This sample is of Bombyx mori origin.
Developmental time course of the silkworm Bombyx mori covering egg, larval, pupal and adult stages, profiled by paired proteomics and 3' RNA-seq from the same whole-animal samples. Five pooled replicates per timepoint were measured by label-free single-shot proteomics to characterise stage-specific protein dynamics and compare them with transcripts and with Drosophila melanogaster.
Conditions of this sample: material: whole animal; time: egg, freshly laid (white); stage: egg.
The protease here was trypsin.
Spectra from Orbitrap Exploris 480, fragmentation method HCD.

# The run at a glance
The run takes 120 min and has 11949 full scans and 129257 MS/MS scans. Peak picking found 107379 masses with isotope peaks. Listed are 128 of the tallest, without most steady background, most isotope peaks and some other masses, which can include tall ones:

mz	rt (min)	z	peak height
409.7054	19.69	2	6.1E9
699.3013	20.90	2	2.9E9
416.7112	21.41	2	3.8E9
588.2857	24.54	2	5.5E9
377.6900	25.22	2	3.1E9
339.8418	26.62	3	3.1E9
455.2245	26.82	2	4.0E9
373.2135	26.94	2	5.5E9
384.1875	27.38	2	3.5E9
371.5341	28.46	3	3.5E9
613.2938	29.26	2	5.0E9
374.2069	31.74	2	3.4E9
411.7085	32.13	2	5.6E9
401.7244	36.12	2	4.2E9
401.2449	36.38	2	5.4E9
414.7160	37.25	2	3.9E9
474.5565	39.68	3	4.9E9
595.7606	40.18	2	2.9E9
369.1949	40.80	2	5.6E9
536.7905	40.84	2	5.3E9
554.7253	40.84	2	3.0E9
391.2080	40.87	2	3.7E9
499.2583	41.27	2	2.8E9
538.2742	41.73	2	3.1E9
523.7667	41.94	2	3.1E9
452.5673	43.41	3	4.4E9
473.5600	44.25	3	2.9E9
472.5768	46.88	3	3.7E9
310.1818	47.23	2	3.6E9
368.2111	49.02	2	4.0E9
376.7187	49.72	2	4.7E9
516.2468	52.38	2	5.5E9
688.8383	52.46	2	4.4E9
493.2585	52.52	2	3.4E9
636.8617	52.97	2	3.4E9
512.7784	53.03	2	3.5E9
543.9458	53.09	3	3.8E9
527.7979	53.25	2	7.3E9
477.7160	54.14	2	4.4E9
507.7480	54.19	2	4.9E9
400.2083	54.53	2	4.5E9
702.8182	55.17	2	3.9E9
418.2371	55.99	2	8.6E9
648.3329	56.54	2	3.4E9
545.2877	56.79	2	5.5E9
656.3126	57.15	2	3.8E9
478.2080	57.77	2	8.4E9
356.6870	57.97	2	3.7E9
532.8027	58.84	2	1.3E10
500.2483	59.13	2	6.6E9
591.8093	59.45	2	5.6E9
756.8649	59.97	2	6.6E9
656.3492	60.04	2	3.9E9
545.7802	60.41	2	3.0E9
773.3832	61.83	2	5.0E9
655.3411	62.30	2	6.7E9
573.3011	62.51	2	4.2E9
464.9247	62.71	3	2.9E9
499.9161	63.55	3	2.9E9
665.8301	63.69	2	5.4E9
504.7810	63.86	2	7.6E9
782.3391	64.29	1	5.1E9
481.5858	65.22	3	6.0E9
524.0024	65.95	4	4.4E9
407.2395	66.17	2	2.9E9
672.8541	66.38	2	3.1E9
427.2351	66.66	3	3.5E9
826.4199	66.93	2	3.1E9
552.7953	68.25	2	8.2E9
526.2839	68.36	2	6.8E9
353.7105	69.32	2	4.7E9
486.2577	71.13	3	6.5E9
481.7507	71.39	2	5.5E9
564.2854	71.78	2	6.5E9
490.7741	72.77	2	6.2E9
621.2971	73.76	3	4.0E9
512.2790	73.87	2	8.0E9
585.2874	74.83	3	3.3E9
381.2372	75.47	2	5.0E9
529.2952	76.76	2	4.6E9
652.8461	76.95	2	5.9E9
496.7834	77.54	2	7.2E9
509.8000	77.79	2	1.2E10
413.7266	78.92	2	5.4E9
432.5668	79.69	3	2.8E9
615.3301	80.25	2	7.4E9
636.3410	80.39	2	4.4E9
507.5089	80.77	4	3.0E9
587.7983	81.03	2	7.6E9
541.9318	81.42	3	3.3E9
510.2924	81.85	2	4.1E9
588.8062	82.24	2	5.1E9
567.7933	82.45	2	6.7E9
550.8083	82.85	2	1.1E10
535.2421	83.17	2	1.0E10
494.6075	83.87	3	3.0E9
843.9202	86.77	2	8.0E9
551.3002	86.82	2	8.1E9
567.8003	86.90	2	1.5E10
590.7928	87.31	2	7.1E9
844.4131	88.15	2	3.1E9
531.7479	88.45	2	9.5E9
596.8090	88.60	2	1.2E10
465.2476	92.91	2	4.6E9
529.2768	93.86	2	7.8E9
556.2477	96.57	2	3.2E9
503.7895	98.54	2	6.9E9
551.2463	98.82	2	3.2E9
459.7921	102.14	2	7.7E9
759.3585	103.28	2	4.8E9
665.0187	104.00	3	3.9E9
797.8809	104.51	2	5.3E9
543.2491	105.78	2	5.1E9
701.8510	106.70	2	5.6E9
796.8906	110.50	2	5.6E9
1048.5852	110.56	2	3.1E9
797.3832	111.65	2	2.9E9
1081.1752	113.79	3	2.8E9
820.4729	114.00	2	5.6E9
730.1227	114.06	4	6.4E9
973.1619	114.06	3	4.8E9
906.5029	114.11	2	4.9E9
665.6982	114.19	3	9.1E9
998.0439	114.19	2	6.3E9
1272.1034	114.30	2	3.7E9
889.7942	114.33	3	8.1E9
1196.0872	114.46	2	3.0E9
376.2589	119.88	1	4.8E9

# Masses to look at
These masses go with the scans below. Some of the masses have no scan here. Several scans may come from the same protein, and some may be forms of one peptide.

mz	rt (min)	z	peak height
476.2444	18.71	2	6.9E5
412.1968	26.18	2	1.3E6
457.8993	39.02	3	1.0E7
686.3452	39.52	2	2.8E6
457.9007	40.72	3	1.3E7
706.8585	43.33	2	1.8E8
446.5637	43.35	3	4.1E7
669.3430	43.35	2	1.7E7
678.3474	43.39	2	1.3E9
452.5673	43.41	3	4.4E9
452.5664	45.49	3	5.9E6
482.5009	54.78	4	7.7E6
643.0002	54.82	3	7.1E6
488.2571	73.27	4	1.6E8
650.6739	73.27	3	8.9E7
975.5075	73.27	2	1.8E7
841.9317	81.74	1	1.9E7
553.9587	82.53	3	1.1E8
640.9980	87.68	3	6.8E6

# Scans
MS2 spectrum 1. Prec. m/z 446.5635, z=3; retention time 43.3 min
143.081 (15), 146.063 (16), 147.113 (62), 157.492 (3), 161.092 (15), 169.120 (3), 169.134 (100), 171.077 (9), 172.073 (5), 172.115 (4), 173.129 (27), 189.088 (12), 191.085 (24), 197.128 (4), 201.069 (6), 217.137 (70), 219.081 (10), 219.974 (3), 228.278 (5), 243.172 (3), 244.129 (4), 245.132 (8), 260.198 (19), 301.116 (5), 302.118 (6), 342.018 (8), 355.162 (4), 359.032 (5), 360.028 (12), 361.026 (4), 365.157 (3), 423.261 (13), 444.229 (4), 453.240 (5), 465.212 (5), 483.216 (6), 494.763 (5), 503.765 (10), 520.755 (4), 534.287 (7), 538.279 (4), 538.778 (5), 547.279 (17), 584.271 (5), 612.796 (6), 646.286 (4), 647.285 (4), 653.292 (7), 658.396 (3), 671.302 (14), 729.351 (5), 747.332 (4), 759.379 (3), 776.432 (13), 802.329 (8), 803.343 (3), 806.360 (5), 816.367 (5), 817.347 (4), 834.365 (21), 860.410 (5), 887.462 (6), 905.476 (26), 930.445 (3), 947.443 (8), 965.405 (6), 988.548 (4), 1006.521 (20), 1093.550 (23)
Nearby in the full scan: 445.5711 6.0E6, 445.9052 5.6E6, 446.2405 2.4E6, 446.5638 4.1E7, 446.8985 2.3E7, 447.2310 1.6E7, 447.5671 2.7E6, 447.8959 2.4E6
Proposed sequence: IMSTED[Dehydrated]KQYLK - 0.85
Identified fragments: y1 = 147.11, internal ST-CO = 161.09, internal ST-H2O = 171.08, internal ST = 189.09, internal MS-CO = 191.09, internal MS-H2O = 201.07, a2 = 217.14, internal MS = 219.08, y2-NH3 = 243.17, b2 = 245.13, y2 = 260.20, internal ED[Dehydrated]K = 355.16, y3 = 423.26, y7 2+ = 453.24, y8-H2O 2+ = 494.76, y8 2+ = 503.77, y4-NH3 = 534.29, y9-H2O 2+ = 538.28, y9-H2O 2+ isotope = 538.78, y9 2+ = 547.28, y10 2+ = 612.80, y6 = 776.43, y7-H2O = 887.46, y7 = 905.48, y8 = 1006.52, y9 = 1093.55

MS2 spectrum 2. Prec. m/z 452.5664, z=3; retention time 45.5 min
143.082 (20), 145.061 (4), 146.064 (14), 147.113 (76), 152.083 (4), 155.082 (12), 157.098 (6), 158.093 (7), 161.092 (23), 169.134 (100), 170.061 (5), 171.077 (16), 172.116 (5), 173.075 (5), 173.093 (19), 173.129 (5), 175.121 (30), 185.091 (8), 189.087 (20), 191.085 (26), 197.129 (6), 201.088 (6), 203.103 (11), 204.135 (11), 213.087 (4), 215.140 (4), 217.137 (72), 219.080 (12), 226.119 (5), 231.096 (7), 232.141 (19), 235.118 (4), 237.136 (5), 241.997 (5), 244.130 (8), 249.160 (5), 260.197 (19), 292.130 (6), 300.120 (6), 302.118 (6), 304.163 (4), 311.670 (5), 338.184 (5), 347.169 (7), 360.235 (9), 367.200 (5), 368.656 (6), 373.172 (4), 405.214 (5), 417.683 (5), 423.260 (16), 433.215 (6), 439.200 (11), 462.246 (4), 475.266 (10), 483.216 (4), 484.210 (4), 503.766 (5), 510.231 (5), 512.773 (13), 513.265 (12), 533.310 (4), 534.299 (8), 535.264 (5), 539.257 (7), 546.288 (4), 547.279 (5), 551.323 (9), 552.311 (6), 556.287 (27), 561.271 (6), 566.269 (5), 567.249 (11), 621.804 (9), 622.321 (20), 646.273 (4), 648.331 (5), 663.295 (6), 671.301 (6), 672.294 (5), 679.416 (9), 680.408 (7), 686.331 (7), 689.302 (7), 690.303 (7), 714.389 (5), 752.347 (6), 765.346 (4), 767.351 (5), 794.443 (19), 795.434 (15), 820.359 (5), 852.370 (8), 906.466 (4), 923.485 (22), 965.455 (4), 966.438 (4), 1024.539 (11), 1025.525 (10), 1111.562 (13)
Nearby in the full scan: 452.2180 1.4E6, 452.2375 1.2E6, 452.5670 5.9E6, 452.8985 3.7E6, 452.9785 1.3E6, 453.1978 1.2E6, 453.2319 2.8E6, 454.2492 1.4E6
Against scan 1, the neutral mass is about 18.01 Da heavier. Shared peaks include that scan's y1, y2 and y3. Shifted by that mass, divided by the ion's charge: scan 1's y6 to 794.44, y7 to 923.49, y7 2+ to 462.25, y8 to 1024.54, y8 2+ to 512.77.
Proposed sequence: IMSTEDKQYLK - 0.99
Identified fragments: y1 = 147.11, a2 = 217.14, y2 = 260.20, internal EDK = 373.17, internal QYL = 405.21, y3 = 423.26, b4 = 433.22, y7 2+ = 462.25, y8-H2O 2+ = 503.77, y8 2+ = 512.77, y4-H2O = 533.31, y4-NH3 = 534.30, y9-H2O 2+ = 547.28, y4 = 551.32, y9 2+ = 556.29, y10 2+ = 621.80, y5 = 679.42, y6 = 794.44, y7-NH3 = 906.47, y7 = 923.49, y8 = 1024.54, y9 = 1111.56

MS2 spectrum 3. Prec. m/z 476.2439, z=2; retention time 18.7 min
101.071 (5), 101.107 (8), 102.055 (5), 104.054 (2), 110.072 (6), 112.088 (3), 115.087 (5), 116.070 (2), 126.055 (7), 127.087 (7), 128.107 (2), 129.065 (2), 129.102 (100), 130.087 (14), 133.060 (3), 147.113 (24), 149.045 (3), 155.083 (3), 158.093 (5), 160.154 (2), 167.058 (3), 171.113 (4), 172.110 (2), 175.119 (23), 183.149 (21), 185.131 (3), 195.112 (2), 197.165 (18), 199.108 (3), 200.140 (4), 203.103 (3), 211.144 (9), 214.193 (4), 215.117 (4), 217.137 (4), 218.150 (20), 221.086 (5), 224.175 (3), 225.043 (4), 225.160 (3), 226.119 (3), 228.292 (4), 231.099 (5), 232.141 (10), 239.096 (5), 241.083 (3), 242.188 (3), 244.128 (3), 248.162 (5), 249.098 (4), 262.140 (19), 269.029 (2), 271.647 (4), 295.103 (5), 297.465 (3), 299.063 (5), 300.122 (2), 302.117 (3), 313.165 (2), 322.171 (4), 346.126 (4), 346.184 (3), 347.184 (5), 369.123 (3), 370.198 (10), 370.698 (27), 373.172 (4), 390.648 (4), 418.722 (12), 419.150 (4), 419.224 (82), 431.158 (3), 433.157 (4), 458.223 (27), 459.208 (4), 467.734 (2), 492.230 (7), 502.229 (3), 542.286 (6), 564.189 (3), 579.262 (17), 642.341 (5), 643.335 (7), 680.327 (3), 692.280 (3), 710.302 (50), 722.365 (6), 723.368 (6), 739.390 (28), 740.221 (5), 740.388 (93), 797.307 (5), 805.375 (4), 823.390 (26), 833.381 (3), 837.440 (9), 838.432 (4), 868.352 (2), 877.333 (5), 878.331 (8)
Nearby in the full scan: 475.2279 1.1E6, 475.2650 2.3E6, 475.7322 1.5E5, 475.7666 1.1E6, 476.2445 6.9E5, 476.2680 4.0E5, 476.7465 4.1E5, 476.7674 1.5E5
Proposed sequence: KIMSTEDK - 0.99
Identified fragments: a1 = 101.11, imm(E) = 102.06, imm(M) = 104.05, y1-H2O = 129.10, y1-NH3 = 130.09, y1 = 147.11, a2 = 214.19, b2-H2O = 224.18, b2-NH3 = 225.16, b2 = 242.19, y2-H2O = 244.13, y2 = 262.14, internal TED = 346.13, y3-H2O = 373.17, internal STED = 433.16, precursor-NH3 2+ = 467.73, y4 = 492.23, y5 = 579.26, y6 = 710.30, b7 = 805.38, y7 = 823.39

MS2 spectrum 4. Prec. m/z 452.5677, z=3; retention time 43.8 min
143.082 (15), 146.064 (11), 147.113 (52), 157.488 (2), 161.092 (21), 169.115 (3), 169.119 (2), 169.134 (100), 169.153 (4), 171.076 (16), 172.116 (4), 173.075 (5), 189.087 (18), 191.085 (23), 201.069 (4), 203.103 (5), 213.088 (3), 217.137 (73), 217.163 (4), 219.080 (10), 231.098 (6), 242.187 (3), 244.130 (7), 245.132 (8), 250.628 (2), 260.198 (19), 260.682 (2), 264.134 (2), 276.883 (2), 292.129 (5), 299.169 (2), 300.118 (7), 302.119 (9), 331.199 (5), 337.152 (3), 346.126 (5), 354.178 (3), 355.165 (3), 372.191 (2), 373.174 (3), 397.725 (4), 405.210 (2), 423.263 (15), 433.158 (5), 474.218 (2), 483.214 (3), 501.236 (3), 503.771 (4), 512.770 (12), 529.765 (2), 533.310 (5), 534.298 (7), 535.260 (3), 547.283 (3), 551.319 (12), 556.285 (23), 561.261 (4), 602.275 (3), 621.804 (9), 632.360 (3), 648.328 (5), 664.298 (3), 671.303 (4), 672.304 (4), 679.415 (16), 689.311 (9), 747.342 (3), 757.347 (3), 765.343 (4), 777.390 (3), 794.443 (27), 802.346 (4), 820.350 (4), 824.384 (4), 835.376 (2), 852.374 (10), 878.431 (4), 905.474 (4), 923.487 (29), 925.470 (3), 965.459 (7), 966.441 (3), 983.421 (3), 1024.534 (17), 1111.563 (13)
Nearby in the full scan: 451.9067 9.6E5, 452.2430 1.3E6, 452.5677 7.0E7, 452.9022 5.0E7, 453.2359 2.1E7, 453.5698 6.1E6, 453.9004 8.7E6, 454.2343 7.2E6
Same precursor as scan 2, but 2 min earlier. Shared peaks include scan 2's y5, y6, y7, y8, y8 2+, y9, y9 2+ and y10 2+.
Proposed sequence: IMSTEDKQYLK - 0.99
Identified fragments: y1 = 147.11, internal ST-CO = 161.09, internal ST-H2O = 171.08, internal ST = 189.09, internal MS-CO = 191.09, internal MS-H2O = 201.07, internal TE-CO = 203.10, internal TE-H2O = 213.09, a2 = 217.14, internal MS = 219.08, internal TE = 231.10, y2-H2O = 242.19, internal DK = 244.13, b2 = 245.13, y2 = 260.20, internal QY-CO = 264.13, internal QY = 292.13, internal TED = 346.13, internal EDK-H2O = 355.17, internal DKQ = 372.19, internal EDK = 373.17, y6 2+ = 397.73, y3 = 423.26, internal STED = 433.16, internal TEDK = 474.22, y8 2+ = 512.77, y4-H2O = 533.31, y4-NH3 = 534.30, y9-H2O 2+ = 547.28, y4 = 551.32, y9 2+ = 556.29, y10 2+ = 621.80, y5 = 679.42, y6 = 794.44, y7-H2O = 905.47, y7 = 923.49, y8 = 1024.53, y9 = 1111.56

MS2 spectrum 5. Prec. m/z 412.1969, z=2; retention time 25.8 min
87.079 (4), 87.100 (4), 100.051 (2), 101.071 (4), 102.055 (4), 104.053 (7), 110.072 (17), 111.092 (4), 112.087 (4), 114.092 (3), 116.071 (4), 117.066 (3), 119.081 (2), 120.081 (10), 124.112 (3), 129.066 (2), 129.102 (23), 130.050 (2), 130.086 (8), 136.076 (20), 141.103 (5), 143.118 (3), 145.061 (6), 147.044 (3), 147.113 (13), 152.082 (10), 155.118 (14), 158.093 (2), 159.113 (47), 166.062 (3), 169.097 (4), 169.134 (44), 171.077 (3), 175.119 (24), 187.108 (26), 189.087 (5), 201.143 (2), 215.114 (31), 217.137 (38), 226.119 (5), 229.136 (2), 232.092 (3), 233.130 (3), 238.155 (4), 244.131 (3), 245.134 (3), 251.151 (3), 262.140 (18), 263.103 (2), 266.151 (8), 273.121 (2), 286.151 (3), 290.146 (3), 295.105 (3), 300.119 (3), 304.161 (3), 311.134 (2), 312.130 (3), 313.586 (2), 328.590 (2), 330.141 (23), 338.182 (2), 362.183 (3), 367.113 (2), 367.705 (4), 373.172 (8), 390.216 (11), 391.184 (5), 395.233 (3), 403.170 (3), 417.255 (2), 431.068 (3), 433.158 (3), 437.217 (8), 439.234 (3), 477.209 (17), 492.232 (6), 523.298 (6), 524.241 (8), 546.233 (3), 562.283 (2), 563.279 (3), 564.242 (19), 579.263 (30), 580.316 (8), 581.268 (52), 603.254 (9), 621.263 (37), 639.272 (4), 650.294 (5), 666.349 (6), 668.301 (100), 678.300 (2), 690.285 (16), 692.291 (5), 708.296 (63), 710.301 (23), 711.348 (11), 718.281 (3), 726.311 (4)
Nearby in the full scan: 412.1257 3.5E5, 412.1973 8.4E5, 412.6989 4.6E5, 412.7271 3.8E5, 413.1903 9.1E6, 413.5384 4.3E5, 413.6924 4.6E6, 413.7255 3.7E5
Relative to scan 3, the neutral mass is about 128.09 Da lighter. Shared peaks include scan 3's y1, y2, y4, y5 and y6.
Proposed sequence: IMSTEDK - 0.99
Identified fragments: imm(E) = 102.06, imm(M) = 104.05, y1-H2O = 129.10, y1-NH3 = 130.09, y1 = 147.11, a2 = 217.14, y2-H2O = 244.13, b2 = 245.13, y2 = 262.14, y3-H2O = 373.17, y3 = 391.18, y4 = 492.23, y5 = 579.26, y6-H2O = 692.29, y6 = 710.30

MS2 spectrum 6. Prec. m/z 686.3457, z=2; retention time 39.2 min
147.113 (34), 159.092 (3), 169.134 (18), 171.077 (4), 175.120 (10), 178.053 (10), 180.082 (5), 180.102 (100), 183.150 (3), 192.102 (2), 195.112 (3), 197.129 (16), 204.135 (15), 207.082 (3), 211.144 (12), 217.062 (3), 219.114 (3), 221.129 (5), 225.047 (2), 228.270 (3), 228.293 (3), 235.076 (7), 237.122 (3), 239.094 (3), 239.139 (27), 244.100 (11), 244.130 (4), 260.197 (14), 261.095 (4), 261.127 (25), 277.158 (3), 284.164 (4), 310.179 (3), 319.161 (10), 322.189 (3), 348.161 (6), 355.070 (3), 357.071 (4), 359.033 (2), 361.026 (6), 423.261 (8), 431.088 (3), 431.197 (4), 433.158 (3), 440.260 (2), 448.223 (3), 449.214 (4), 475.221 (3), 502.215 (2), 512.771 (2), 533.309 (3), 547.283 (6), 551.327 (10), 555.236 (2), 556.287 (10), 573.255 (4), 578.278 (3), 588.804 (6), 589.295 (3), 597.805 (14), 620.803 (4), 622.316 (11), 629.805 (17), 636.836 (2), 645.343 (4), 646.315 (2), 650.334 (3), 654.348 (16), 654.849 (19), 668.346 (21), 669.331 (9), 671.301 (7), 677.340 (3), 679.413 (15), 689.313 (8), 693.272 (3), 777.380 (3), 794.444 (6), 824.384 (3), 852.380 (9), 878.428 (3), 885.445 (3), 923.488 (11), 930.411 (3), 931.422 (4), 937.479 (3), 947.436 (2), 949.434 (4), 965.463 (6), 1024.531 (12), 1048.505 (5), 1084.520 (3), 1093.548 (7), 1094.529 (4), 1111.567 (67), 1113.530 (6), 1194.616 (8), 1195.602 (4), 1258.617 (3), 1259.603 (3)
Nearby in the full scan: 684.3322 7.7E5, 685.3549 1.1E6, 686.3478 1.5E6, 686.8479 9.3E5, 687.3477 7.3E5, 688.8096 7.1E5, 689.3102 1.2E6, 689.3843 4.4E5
Relative to scan 4, this peptide measures about 16.00 Da heavier. Shared peaks include scan 4's y4, y5, y6, y7, y8, y8 2+, y9 and y9 2+. Moved by the same mass, divided by the ion's charge: scan 4's b2 to 261.13, y10 2+ to 629.81.
Proposed sequence: IM[Oxidation]STEDKQYLK - 0.99
Identified fragments: y1 = 147.11, b2-CH4SO = 197.13, y2 = 260.20, b2 = 261.13, b3-CH4SO = 284.16, b3 = 348.16, y3 = 423.26, b4-H2O = 431.20, internal STED = 433.16, b4 = 449.21, b8 2+ = 475.22, y8 2+ = 512.77, y4-H2O = 533.31, y9-H2O 2+ = 547.28, y4 = 551.33, y9 2+ = 556.29, y10-CH4SO 2+ = 597.81, y10-H2O 2+ = 620.80, y10 2+ = 629.81, precursor-CH4SO 2+ = 654.35, precursor-CH4SO 2+ isotope = 654.85, precursor-H2O 2+ = 677.34, y5 = 679.41, b6 = 693.27, y6 = 794.44, y7 = 923.49, b8-H2O = 931.42, b8 = 949.43, y8 = 1024.53, b9-CH4SO = 1048.51, y9-H2O = 1093.55, y9-NH3 = 1094.53, y9 = 1111.57, y10 = 1258.62

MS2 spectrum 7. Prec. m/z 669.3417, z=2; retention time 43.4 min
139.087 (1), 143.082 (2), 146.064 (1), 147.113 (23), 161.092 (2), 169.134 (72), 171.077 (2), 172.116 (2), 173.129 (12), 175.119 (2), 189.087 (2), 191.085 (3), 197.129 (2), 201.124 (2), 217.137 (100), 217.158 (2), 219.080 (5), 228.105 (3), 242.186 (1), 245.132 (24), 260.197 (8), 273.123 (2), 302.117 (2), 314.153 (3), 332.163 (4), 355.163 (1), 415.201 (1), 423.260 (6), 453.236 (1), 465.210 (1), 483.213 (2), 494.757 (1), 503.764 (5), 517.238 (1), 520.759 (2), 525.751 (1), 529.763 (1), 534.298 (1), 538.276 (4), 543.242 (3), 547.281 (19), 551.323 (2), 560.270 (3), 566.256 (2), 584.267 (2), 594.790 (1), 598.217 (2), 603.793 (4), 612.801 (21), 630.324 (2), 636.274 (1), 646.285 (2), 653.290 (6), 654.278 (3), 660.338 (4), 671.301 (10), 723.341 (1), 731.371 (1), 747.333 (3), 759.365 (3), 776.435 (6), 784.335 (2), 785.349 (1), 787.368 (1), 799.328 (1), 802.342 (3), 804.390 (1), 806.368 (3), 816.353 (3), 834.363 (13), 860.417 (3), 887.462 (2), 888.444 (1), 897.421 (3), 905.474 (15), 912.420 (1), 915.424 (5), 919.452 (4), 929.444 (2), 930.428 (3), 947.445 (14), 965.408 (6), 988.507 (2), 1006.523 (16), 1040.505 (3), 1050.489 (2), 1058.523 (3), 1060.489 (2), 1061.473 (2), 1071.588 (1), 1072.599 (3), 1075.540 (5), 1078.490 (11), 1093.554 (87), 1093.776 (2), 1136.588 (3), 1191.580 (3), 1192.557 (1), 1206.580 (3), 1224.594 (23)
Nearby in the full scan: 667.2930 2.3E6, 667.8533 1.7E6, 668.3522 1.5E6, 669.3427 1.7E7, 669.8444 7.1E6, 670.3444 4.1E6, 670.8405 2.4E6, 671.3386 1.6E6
Same neutral mass as scan 1, in a different charge state and at about the same time. Recurring here: that scan's y6, y7, y7 2+, y8, y8 2+, y9, y9 2+ and y10 2+.
Proposed sequence: IMSTED[Dehydrated]KQYLK - 0.85; else IMSTE[Dehydrated]DKQYLK - 0.05
Identified fragments under the best match: y1 = 147.11, internal ST-CO = 161.09, internal ST-H2O = 171.08, internal ST = 189.09, internal MS-CO = 191.09, a2 = 217.14, internal MS = 219.08, y2-H2O = 242.19, b2 = 245.13, y2 = 260.20, b3-H2O = 314.15, b3 = 332.16, internal ED[Dehydrated]K = 355.16, b4-H2O = 415.20, y3 = 423.26, y7 2+ = 453.24, y8-H2O 2+ = 494.76, y8 2+ = 503.76, internal D[Dehydrated]KQY = 517.24, y4-NH3 = 534.30, y9-H2O 2+ = 538.28, y9 2+ = 547.28, y4 = 551.32, y10-H2O 2+ = 603.79, y10 2+ = 612.80, precursor-H2O 2+ = 660.34, y6 = 776.44, b7 = 787.37, y7-H2O = 887.46, y7-NH3 = 888.44, b8-H2O = 897.42, y7 = 905.47, b8 = 915.42, y8-H2O = 988.51, y8 = 1006.52, a9 = 1050.49, y9-H2O = 1075.54, b9 = 1078.49, y9 = 1093.55, b10 = 1191.58, y10-H2O = 1206.58, y10 = 1224.59

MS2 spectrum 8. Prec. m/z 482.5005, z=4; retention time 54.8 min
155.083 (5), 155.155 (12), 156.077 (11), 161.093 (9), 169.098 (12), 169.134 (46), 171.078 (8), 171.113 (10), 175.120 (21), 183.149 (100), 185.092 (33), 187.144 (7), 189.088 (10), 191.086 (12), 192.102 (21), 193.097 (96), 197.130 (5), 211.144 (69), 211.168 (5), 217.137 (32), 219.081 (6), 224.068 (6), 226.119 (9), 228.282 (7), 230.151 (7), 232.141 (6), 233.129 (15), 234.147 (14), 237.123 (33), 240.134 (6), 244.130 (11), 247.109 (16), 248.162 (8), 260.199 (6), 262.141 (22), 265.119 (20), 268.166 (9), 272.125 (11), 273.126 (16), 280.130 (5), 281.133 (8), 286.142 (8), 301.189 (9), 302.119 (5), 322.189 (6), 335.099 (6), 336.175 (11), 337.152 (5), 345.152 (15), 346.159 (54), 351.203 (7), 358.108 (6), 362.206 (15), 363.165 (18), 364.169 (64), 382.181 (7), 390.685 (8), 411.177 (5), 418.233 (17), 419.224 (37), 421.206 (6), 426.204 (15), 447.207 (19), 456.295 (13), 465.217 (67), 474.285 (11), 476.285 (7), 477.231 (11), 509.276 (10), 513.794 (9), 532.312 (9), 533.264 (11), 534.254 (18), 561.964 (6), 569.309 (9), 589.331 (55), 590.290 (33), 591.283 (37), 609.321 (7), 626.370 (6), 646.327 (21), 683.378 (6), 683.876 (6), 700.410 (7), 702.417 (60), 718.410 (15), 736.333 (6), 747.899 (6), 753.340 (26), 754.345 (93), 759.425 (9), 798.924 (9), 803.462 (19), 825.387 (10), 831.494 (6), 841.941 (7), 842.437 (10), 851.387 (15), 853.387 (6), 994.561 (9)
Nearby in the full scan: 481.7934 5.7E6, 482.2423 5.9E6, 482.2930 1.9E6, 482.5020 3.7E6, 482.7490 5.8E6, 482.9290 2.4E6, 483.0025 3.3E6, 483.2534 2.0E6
Against scan 4, the neutral mass is about 571.29 Da heavier. Shifted by that mass, divided by the ion's charge: scan 4's y1 to 718.41 (y6 here), y2 to 831.49 (y7 here), y3 to 994.56 (y8 here), y6 2+ to 683.38 (y11 2+ here), y9 2+ to 841.94 (y14 2+ here).
Proposed sequence: IMSTEDKQYLKLDNTK - 0.90
Identified fragments: a2 = 217.14, y2-H2O = 230.15, y2 = 248.16, y6-NH3 2+ = 351.20, y3 = 362.21, y4 = 477.23, y11 2+ = 683.38, y11 2+ isotope = 683.88, y6-H2O = 700.41, y6 = 718.41, y12 2+ = 747.90, y7 = 831.49, y14 2+ = 841.94, y14 2+ isotope = 842.44, y8 = 994.56

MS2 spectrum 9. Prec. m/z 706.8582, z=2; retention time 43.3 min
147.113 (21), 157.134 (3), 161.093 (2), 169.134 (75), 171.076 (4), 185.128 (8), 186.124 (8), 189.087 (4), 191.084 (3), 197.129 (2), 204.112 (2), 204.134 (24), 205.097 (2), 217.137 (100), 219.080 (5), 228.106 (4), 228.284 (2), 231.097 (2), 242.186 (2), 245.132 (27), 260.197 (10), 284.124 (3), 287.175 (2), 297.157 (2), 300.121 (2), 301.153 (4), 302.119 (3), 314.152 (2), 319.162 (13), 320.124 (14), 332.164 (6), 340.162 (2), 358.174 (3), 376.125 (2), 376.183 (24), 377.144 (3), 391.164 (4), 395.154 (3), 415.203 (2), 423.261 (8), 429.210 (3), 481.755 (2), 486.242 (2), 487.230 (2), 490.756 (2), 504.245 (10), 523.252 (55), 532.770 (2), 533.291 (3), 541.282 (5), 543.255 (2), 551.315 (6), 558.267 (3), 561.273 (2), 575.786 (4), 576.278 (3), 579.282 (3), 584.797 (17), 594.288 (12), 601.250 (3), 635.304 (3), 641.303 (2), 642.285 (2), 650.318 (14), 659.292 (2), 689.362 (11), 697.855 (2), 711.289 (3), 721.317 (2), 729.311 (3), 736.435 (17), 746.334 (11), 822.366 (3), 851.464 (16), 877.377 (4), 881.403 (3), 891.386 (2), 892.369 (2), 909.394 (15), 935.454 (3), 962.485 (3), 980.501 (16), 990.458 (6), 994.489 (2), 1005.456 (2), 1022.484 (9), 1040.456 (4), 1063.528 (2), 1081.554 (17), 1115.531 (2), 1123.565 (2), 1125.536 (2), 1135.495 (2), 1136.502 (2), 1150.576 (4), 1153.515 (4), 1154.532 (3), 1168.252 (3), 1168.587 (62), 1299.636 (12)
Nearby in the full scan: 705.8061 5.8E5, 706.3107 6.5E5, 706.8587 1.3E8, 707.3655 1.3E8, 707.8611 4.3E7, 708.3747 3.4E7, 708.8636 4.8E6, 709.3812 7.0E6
Against scan 4, the neutral mass is about 57.02 Da heavier. Recurring here: that scan's b2, y1, y2, y3 and y4. Moved by the same mass, divided by the ion's charge: that scan's y5 to 736.44, y6 to 851.46, y7 to 980.50, y8 to 1081.55, y8 2+ to 541.28.
Proposed sequence: IMSTEDK[Carbamidomethyl]QYLK - 0.75
Identified fragments: y1 = 147.11, internal ST-CO = 161.09, internal ST-H2O = 171.08, internal ST = 189.09, internal MS-CO = 191.08, a2 = 217.14, internal MS = 219.08, internal TE = 231.10, y2-H2O = 242.19, b2 = 245.13, y2 = 260.20, internal DK[Carbamidomethyl] = 301.15, b3-H2O = 314.15, b3 = 332.16, b4-H2O = 415.20, y3 = 423.26, internal DK[Carbamidomethyl]Q = 429.21, y7-H2O 2+ = 481.76, y7 2+ = 490.76, y8-NH3 2+ = 532.77, y8 2+ = 541.28, y4 = 551.32, y9-H2O 2+ = 575.79, y9-NH3 2+ = 576.28, y9 2+ = 584.80, y10 2+ = 650.32, precursor-H2O 2+ = 697.86, y5 = 736.44, y6 = 851.46, y7 = 980.50, b8 = 990.46, y8 = 1081.55, b9-NH3 = 1136.50, y9-H2O = 1150.58, b9 = 1153.52, y9 = 1168.59, y10 = 1299.64

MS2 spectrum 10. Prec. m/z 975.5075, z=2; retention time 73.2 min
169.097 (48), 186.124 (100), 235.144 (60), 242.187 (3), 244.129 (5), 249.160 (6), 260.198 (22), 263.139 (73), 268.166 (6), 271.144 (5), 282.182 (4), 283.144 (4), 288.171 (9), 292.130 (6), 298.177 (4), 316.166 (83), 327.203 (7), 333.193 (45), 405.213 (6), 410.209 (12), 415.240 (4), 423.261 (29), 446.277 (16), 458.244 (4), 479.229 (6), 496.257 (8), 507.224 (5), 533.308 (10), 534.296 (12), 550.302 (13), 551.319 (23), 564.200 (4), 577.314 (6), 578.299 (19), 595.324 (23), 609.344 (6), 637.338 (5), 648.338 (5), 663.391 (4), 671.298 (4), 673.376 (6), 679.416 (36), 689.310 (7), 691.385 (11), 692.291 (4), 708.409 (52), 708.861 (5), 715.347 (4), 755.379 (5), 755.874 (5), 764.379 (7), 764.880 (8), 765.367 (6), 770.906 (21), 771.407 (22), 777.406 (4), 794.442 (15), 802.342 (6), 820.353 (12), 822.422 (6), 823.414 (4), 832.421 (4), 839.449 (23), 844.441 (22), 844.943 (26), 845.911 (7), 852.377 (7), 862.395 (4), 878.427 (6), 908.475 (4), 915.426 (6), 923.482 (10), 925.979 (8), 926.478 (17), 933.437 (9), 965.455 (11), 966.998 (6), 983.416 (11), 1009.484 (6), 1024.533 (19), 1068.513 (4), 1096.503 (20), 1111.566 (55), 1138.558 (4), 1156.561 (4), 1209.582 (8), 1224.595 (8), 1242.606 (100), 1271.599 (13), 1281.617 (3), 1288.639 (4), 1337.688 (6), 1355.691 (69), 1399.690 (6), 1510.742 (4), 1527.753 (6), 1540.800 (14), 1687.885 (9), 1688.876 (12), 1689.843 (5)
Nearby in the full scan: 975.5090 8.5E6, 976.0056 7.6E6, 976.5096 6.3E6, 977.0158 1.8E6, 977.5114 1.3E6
Against scan 4, the neutral mass is about 594.32 Da heavier. Recurring here: that scan's y2, y3, y4, y5, y6, y7, y8 and y9. Moved by the same mass: scan 4's b2 to 839.45 (b6 here).
Proposed sequence: VYFK[Carbamidomethyl]IMSTEDKQYLK - 0.90
Identified fragments: a2 = 235.14, y2-H2O = 242.19, internal DK = 244.13, y2 = 260.20, b2 = 263.14, internal QY = 292.13, internal FK[Carbamidomethyl] = 333.19, internal QYL = 405.21, b3 = 410.21, y3 = 423.26, internal FK[Carbamidomethyl]I = 446.28, internal YFK[Carbamidomethyl] = 496.26, y4-H2O = 533.31, y4-NH3 = 534.30, y4 = 551.32, b4-H2O = 577.31, b4-NH3 = 578.30, b4 = 595.32, internal YFK[Carbamidomethyl]I = 609.34, y5 = 679.42, b5-NH3 = 691.39, b5 = 708.41, b12-H2O 2+ = 755.38, b12-NH3 2+ = 755.87, b12 2+ = 764.38, b12 2+ isotope = 764.88, y12 2+ = 770.91, y12 2+ isotope = 771.41, y6 = 794.44, b6-NH3 = 822.42, b6 = 839.45, y13 2+ = 844.44, y13 2+ isotope = 844.94, b13 2+ = 845.91, b7-H2O = 908.48, y7 = 923.48, y14 2+ = 925.98, b7 = 926.48, precursor-NH3 2+ = 967.00, y8 = 1024.53, y9 = 1111.57, b9-H2O = 1138.56, y10-H2O = 1224.60, y10 = 1242.61, b10 = 1271.60, y11-H2O = 1337.69, y11 = 1355.69, b11 = 1399.69, b12 = 1527.75, y12 = 1540.80, y13 = 1687.89, y13 isotope = 1688.88

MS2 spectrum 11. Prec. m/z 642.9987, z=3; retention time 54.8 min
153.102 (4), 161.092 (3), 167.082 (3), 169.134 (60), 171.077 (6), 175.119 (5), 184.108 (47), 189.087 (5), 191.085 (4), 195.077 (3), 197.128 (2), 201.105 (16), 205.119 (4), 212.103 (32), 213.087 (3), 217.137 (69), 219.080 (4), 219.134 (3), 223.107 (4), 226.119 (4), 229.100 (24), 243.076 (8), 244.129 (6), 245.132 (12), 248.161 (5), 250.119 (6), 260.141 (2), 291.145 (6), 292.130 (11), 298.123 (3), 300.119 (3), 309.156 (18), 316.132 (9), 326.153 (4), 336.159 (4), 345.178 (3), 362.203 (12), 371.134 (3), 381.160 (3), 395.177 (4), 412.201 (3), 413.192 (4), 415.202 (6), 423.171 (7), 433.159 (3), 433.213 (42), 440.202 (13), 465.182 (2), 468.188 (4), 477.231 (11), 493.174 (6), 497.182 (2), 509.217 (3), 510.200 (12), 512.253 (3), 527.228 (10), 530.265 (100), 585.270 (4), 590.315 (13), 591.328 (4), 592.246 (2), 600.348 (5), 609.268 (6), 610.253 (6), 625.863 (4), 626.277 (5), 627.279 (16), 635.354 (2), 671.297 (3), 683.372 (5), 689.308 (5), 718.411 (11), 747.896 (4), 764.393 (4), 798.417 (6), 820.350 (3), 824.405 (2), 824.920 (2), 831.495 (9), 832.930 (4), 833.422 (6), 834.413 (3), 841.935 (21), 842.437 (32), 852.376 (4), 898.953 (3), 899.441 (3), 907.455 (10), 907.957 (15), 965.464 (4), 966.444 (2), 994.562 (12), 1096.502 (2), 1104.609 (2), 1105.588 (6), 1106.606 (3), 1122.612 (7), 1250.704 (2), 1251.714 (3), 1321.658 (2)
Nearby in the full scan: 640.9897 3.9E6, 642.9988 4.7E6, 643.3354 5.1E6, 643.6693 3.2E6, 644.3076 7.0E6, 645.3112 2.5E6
The same neutral mass as scan 8, in a different charge state and at about the same time. Shared peaks include scan 8's y3, y4, y6, y7, y8, y11 2+, y12 2+ and y14 2+.
Proposed sequence: IMSTEDKQYLKLDNTK - 0.99
Identified fragments: a2 = 217.14, b2 = 245.13, y2 = 248.16, y3-NH3 = 345.18, y3 = 362.20, b4-H2O = 415.20, internal STED = 433.16, b4 = 433.21, y4 = 477.23, y5 = 590.32, y10 2+ = 625.86, y11 2+ = 683.37, y6 = 718.41, y12 2+ = 747.90, y13 2+ = 798.42, y7 = 831.50, y14-H2O 2+ = 832.93, y14-NH3 2+ = 833.42, y14 2+ = 841.94, y14 2+ isotope = 842.44, y15 2+ = 907.46, y15 2+ isotope = 907.96, y8 = 994.56, b9 = 1096.50, y9-H2O = 1104.61, y9-NH3 = 1105.59, y9 = 1122.61, y10 = 1250.70, y10 isotope = 1251.71

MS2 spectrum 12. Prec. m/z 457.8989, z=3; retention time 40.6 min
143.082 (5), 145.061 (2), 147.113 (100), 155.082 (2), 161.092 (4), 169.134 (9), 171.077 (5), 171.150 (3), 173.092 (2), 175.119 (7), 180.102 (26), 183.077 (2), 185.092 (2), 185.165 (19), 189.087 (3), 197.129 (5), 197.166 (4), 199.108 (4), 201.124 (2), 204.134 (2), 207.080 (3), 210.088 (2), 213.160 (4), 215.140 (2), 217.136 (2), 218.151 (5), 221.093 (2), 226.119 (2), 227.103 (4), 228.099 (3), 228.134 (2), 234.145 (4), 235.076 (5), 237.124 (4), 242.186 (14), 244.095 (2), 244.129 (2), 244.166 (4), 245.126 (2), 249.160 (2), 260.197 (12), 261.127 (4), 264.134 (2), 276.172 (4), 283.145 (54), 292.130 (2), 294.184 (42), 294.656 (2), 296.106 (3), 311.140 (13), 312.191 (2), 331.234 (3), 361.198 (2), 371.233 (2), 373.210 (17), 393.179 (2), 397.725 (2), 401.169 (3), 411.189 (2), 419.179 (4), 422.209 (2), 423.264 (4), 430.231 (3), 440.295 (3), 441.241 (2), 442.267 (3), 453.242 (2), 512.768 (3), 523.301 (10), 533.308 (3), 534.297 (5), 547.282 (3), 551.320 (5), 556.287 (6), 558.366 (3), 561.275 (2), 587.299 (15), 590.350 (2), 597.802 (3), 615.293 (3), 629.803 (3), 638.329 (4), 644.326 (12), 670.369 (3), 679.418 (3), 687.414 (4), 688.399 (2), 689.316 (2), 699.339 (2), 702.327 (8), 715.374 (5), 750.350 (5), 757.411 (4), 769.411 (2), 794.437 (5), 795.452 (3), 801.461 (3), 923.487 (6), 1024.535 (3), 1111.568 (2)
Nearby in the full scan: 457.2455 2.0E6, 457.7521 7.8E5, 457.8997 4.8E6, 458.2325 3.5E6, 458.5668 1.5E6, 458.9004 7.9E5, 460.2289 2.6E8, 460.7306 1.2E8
The same neutral mass as scan 6, in a different charge state. Shared peaks include that scan's y5, y6, y7, y8, y8 2+, y9, y9 2+ and y10 2+.
Proposed sequence: IM[Oxidation]STEDKQYLK - 0.99
Identified fragments: y1 = 147.11, b2-CH4SO = 197.13, y2-H2O = 242.19, y2 = 260.20, b2 = 261.13, y6 2+ = 397.73, b7 2+ = 411.19, y3 = 423.26, y7-H2O 2+ = 453.24, y8 2+ = 512.77, y4-H2O = 533.31, y4-NH3 = 534.30, y9-H2O 2+ = 547.28, y4 = 551.32, y9 2+ = 556.29, y10-CH4SO 2+ = 597.80, y10 2+ = 629.80, y5 = 679.42, y6 = 794.44, y7 = 923.49, y8 = 1024.54, y9 = 1111.57

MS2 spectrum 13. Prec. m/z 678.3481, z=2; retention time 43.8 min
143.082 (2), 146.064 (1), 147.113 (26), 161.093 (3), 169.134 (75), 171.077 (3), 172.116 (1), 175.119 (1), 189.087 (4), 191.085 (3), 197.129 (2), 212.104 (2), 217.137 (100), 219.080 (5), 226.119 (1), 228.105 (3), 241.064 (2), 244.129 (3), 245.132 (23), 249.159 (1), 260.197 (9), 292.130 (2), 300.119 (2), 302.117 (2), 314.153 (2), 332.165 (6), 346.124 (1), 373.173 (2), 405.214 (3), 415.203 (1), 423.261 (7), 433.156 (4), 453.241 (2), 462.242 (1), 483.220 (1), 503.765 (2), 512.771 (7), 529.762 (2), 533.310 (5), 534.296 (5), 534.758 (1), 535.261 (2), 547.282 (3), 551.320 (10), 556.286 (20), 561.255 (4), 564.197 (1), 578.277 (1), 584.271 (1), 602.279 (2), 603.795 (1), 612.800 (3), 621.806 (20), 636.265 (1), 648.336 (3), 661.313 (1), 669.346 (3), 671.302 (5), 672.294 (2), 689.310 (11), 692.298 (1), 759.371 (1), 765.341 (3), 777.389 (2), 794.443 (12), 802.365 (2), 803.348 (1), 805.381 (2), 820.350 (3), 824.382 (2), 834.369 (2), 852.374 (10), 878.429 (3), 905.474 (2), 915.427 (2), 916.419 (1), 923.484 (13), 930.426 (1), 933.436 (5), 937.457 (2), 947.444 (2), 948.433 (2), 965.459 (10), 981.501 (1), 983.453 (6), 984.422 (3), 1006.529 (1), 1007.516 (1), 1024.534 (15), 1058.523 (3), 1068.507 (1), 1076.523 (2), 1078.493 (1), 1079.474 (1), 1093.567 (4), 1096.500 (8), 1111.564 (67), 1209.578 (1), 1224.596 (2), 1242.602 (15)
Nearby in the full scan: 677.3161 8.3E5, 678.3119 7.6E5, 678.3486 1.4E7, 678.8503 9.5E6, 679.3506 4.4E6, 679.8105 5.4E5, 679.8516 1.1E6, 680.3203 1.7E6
Same neutral mass as scan 4, at another charge and at about the same time. Recurring here: that scan's y4, y6, y7, y8, y8 2+, y9, y9 2+ and y10 2+.
Proposed sequence: IMSTEDKQYLK - 0.99
Identified fragments: y1 = 147.11, internal ST-CO = 161.09, internal ST-H2O = 171.08, internal ST = 189.09, internal MS-CO = 191.09, a2 = 217.14, internal MS = 219.08, internal DK = 244.13, b2 = 245.13, y2 = 260.20, internal QY = 292.13, b3-H2O = 314.15, b3 = 332.17, internal TED = 346.12, internal EDK = 373.17, internal QYL = 405.21, b4-H2O = 415.20, y3 = 423.26, internal STED = 433.16, y7-H2O 2+ = 453.24, y7 2+ = 462.24, y8-H2O 2+ = 503.77, y8 2+ = 512.77, y4-H2O = 533.31, y4-NH3 = 534.30, y9-H2O 2+ = 547.28, y4 = 551.32, y9 2+ = 556.29, y10-H2O 2+ = 612.80, y10 2+ = 621.81, precursor-H2O 2+ = 669.35, y6 = 794.44, b7 = 805.38, y7-H2O = 905.47, b8-H2O = 915.43, y7 = 923.48, b8 = 933.44, y8-H2O = 1006.53, y8 = 1024.53, a9 = 1068.51, b9-H2O = 1078.49, b9-NH3 = 1079.47, b9 = 1096.50, y9 = 1111.56, b10 = 1209.58, y10-H2O = 1224.60, y10 = 1242.60

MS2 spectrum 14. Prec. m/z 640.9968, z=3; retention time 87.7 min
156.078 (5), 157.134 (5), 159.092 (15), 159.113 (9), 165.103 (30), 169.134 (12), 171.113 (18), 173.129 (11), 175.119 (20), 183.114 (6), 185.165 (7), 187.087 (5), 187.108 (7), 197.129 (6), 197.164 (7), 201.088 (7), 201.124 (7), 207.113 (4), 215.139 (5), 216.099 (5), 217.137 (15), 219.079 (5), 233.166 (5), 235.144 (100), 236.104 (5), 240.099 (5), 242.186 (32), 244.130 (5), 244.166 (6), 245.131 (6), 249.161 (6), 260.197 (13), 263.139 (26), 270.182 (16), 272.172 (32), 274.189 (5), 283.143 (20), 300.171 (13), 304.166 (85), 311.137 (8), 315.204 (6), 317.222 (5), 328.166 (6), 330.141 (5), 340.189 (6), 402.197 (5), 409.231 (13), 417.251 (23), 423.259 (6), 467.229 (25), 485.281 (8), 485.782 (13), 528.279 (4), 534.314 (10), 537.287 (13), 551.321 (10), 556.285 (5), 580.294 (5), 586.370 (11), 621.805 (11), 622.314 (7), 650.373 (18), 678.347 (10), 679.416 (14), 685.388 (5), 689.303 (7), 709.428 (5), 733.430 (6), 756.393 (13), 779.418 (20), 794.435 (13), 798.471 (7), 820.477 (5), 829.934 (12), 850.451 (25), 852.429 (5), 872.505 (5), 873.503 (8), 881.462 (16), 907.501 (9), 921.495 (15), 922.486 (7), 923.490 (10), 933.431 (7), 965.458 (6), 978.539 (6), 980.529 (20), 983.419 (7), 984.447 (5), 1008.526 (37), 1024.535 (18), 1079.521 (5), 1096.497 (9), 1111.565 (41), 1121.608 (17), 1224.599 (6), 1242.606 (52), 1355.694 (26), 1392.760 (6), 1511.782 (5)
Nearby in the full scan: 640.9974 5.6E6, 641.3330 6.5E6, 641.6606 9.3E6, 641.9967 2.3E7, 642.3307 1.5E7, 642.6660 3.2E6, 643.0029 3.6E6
Compared with scan 10, this peptide measures about 29.03 Da lighter. Recurring here: scan 10's y4, y5, y6, y7, y8, y9, y10 and y11. Moved by the same mass, divided by the ion's charge: that scan's y12 to 1511.78, y12 2+ to 756.39, y13 2+ to 829.93.
Proposed sequence: VYFK[Formyl]IMSTEDKQYLK - 0.90
Identified fragments: a2 = 235.14, y2-H2O = 242.19, b2-H2O = 245.13, y2 = 260.20, b2 = 263.14, b5 2+ = 340.19, internal FK[Formyl]I = 417.25, y3 = 423.26, internal YFK[Formyl] = 467.23, y4 = 551.32, y9 2+ = 556.29, y10 2+ = 621.81, y11 2+ = 678.35, y5 = 679.42, y12 2+ = 756.39, y6 = 794.44, y13 2+ = 829.93, y7 = 923.49, y8 = 1024.54, y9 = 1111.57, y10-H2O = 1224.60, y10 = 1242.61, y11 = 1355.69, y12 = 1511.78

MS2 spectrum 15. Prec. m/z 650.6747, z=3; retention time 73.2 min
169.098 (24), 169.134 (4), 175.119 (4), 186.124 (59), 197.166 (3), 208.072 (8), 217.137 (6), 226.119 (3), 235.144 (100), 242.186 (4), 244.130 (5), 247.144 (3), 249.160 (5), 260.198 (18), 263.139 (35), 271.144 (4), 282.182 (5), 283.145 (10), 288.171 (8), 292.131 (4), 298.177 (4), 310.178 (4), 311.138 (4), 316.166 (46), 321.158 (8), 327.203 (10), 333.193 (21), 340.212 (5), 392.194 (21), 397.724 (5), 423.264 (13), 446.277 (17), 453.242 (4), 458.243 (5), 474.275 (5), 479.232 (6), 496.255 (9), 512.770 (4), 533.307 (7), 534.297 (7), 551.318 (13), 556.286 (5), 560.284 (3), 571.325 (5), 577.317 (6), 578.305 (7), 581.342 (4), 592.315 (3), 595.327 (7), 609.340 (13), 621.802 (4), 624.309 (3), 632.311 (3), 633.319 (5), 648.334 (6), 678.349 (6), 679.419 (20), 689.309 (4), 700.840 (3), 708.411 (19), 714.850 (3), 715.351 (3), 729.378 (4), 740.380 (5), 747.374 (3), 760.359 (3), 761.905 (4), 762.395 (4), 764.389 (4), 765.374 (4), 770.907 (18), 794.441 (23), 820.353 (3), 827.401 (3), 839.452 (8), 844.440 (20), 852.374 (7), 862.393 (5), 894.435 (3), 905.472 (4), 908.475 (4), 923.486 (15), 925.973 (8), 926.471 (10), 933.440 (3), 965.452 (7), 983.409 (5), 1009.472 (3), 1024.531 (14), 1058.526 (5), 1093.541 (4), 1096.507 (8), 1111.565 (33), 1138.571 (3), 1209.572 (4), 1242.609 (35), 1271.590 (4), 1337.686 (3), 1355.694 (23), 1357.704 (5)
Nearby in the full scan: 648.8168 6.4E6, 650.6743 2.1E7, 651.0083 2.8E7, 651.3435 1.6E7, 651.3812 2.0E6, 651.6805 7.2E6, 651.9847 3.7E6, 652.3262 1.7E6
Same neutral mass as scan 10, at another charge and at about the same time. Recurring here: that scan's y7, y8, y9, y10, y11, y12 2+, y13 2+ and y14 2+.
Proposed sequence: VYFK[Carbamidomethyl]IMSTEDKQYLK - 0.90
Identified fragments: a2 = 235.14, y2-H2O = 242.19, internal DK = 244.13, y2 = 260.20, b2 = 263.14, internal YF-CO = 283.15, internal QY = 292.13, internal YF = 311.14, internal FK[Carbamidomethyl] = 333.19, y5 2+ = 340.21, b3-H2O = 392.19, y6 2+ = 397.72, y3 = 423.26, internal FK[Carbamidomethyl]I = 446.28, y7-H2O 2+ = 453.24, internal YFK[Carbamidomethyl] = 496.26, y8 2+ = 512.77, y4-H2O = 533.31, y4-NH3 = 534.30, y4 = 551.32, y9 2+ = 556.29, b4-H2O = 577.32, b4-NH3 = 578.31, b4 = 595.33, internal YFK[Carbamidomethyl]I = 609.34, y10 2+ = 621.80, y11 2+ = 678.35, y5 = 679.42, b5 = 708.41, y12-H2O 2+ = 761.91, y12-NH3 2+ = 762.40, b12 2+ = 764.39, y12 2+ = 770.91, y6 = 794.44, b6 = 839.45, y13 2+ = 844.44, y7-H2O = 905.47, b7-H2O = 908.48, y7 = 923.49, y14 2+ = 925.97, b7 = 926.47, y8 = 1024.53, y9-H2O = 1093.54, y9 = 1111.57, b9-H2O = 1138.57, y10 = 1242.61, b10 = 1271.59, y11-H2O = 1337.69, y11 = 1355.69

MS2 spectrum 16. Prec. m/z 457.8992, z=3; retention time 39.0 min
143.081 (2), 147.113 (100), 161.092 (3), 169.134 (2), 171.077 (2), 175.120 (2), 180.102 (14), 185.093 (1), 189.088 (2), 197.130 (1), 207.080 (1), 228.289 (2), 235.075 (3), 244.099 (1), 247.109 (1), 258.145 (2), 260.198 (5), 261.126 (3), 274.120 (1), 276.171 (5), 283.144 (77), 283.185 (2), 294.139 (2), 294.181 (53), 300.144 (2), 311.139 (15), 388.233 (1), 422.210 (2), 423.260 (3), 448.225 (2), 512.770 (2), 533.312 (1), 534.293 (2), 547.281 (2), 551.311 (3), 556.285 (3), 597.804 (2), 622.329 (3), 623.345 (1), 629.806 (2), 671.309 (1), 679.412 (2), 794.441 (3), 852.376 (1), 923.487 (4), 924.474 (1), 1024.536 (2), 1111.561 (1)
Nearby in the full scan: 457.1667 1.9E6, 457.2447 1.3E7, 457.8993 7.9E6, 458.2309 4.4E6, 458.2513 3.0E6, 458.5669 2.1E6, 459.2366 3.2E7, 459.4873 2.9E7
The same precursor as scan 12, but 2 min earlier. The peaks in common include that scan's y5, y6, y7, y8, y8 2+, y9, y9 2+ and y10 2+.
Proposed sequence: IM[Oxidation]STEDKQYLK - 0.99
Identified fragments: y1 = 147.11, b2-CH4SO = 197.13, y2 = 260.20, b2 = 261.13, y3 = 423.26, y8 2+ = 512.77, y4-H2O = 533.31, y4-NH3 = 534.29, y9-H2O 2+ = 547.28, y4 = 551.31, y9 2+ = 556.29, y10-CH4SO 2+ = 597.80, y10 2+ = 629.81, y5 = 679.41, y6 = 794.44, y7 = 923.49, y8 = 1024.54, y9 = 1111.56

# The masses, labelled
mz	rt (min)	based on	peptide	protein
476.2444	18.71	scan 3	KIMSTEDK	Low molecular mass lipoprotein PBMHP-6 (P09334)
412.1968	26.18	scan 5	IMSTEDK	Low molecular mass lipoprotein PBMHP-6 (P09334)
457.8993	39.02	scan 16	IM[Oxidation]STEDKQYLK	Low molecular mass lipoprotein PBMHP-6 (P09334)
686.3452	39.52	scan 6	IM[Oxidation]STEDKQYLK	Low molecular mass lipoprotein PBMHP-6 (P09334)
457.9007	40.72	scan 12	IM[Oxidation]STEDKQYLK	Low molecular mass lipoprotein PBMHP-6 (P09334)
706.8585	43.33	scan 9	IMSTEDK[Carbamidomethyl]QYLK (uncertain)	Low molecular mass lipoprotein PBMHP-6 (P09334), if the peptide is right
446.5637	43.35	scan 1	IMSTED[Dehydrated]KQYLK	Low molecular mass lipoprotein PBMHP-6 (P09334)
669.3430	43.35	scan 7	IMSTED[Dehydrated]KQYLK (site uncertain)	Low molecular mass lipoprotein PBMHP-6 (P09334)
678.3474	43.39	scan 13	IMSTEDKQYLK	Low molecular mass lipoprotein PBMHP-6 (P09334)
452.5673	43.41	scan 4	IMSTEDKQYLK	Low molecular mass lipoprotein PBMHP-6 (P09334)
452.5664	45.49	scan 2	IMSTEDKQYLK	Low molecular mass lipoprotein PBMHP-6 (P09334)
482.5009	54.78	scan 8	IMSTEDKQYLKLDNTK	Low molecular mass lipoprotein PBMHP-6 (P09334)
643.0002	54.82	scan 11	IMSTEDKQYLKLDNTK	Low molecular mass lipoprotein PBMHP-6 (P09334)
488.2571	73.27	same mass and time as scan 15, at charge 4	VYFK[Carbamidomethyl]IMSTEDKQYLK	Low molecular mass lipoprotein PBMHP-6 (P09334)
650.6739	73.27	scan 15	VYFK[Carbamidomethyl]IMSTEDKQYLK	Low molecular mass lipoprotein PBMHP-6 (P09334)
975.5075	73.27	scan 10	VYFK[Carbamidomethyl]IMSTEDKQYLK	Low molecular mass lipoprotein PBMHP-6 (P09334)
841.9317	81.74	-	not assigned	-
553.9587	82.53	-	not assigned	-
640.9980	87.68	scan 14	VYFK[Formyl]IMSTEDKQYLK	Low molecular mass lipoprotein PBMHP-6 (P09334)

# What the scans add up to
- Scans 1, 2, 3, 4, 5, 6, 7, 8, 10, 11, 12, 13, 14, 15 and 16: 5 peptides of Low molecular mass lipoprotein PBMHP-6 (P09334). These scans cover residues 157-176 of its 256 residues. Scan 9 may belong here too.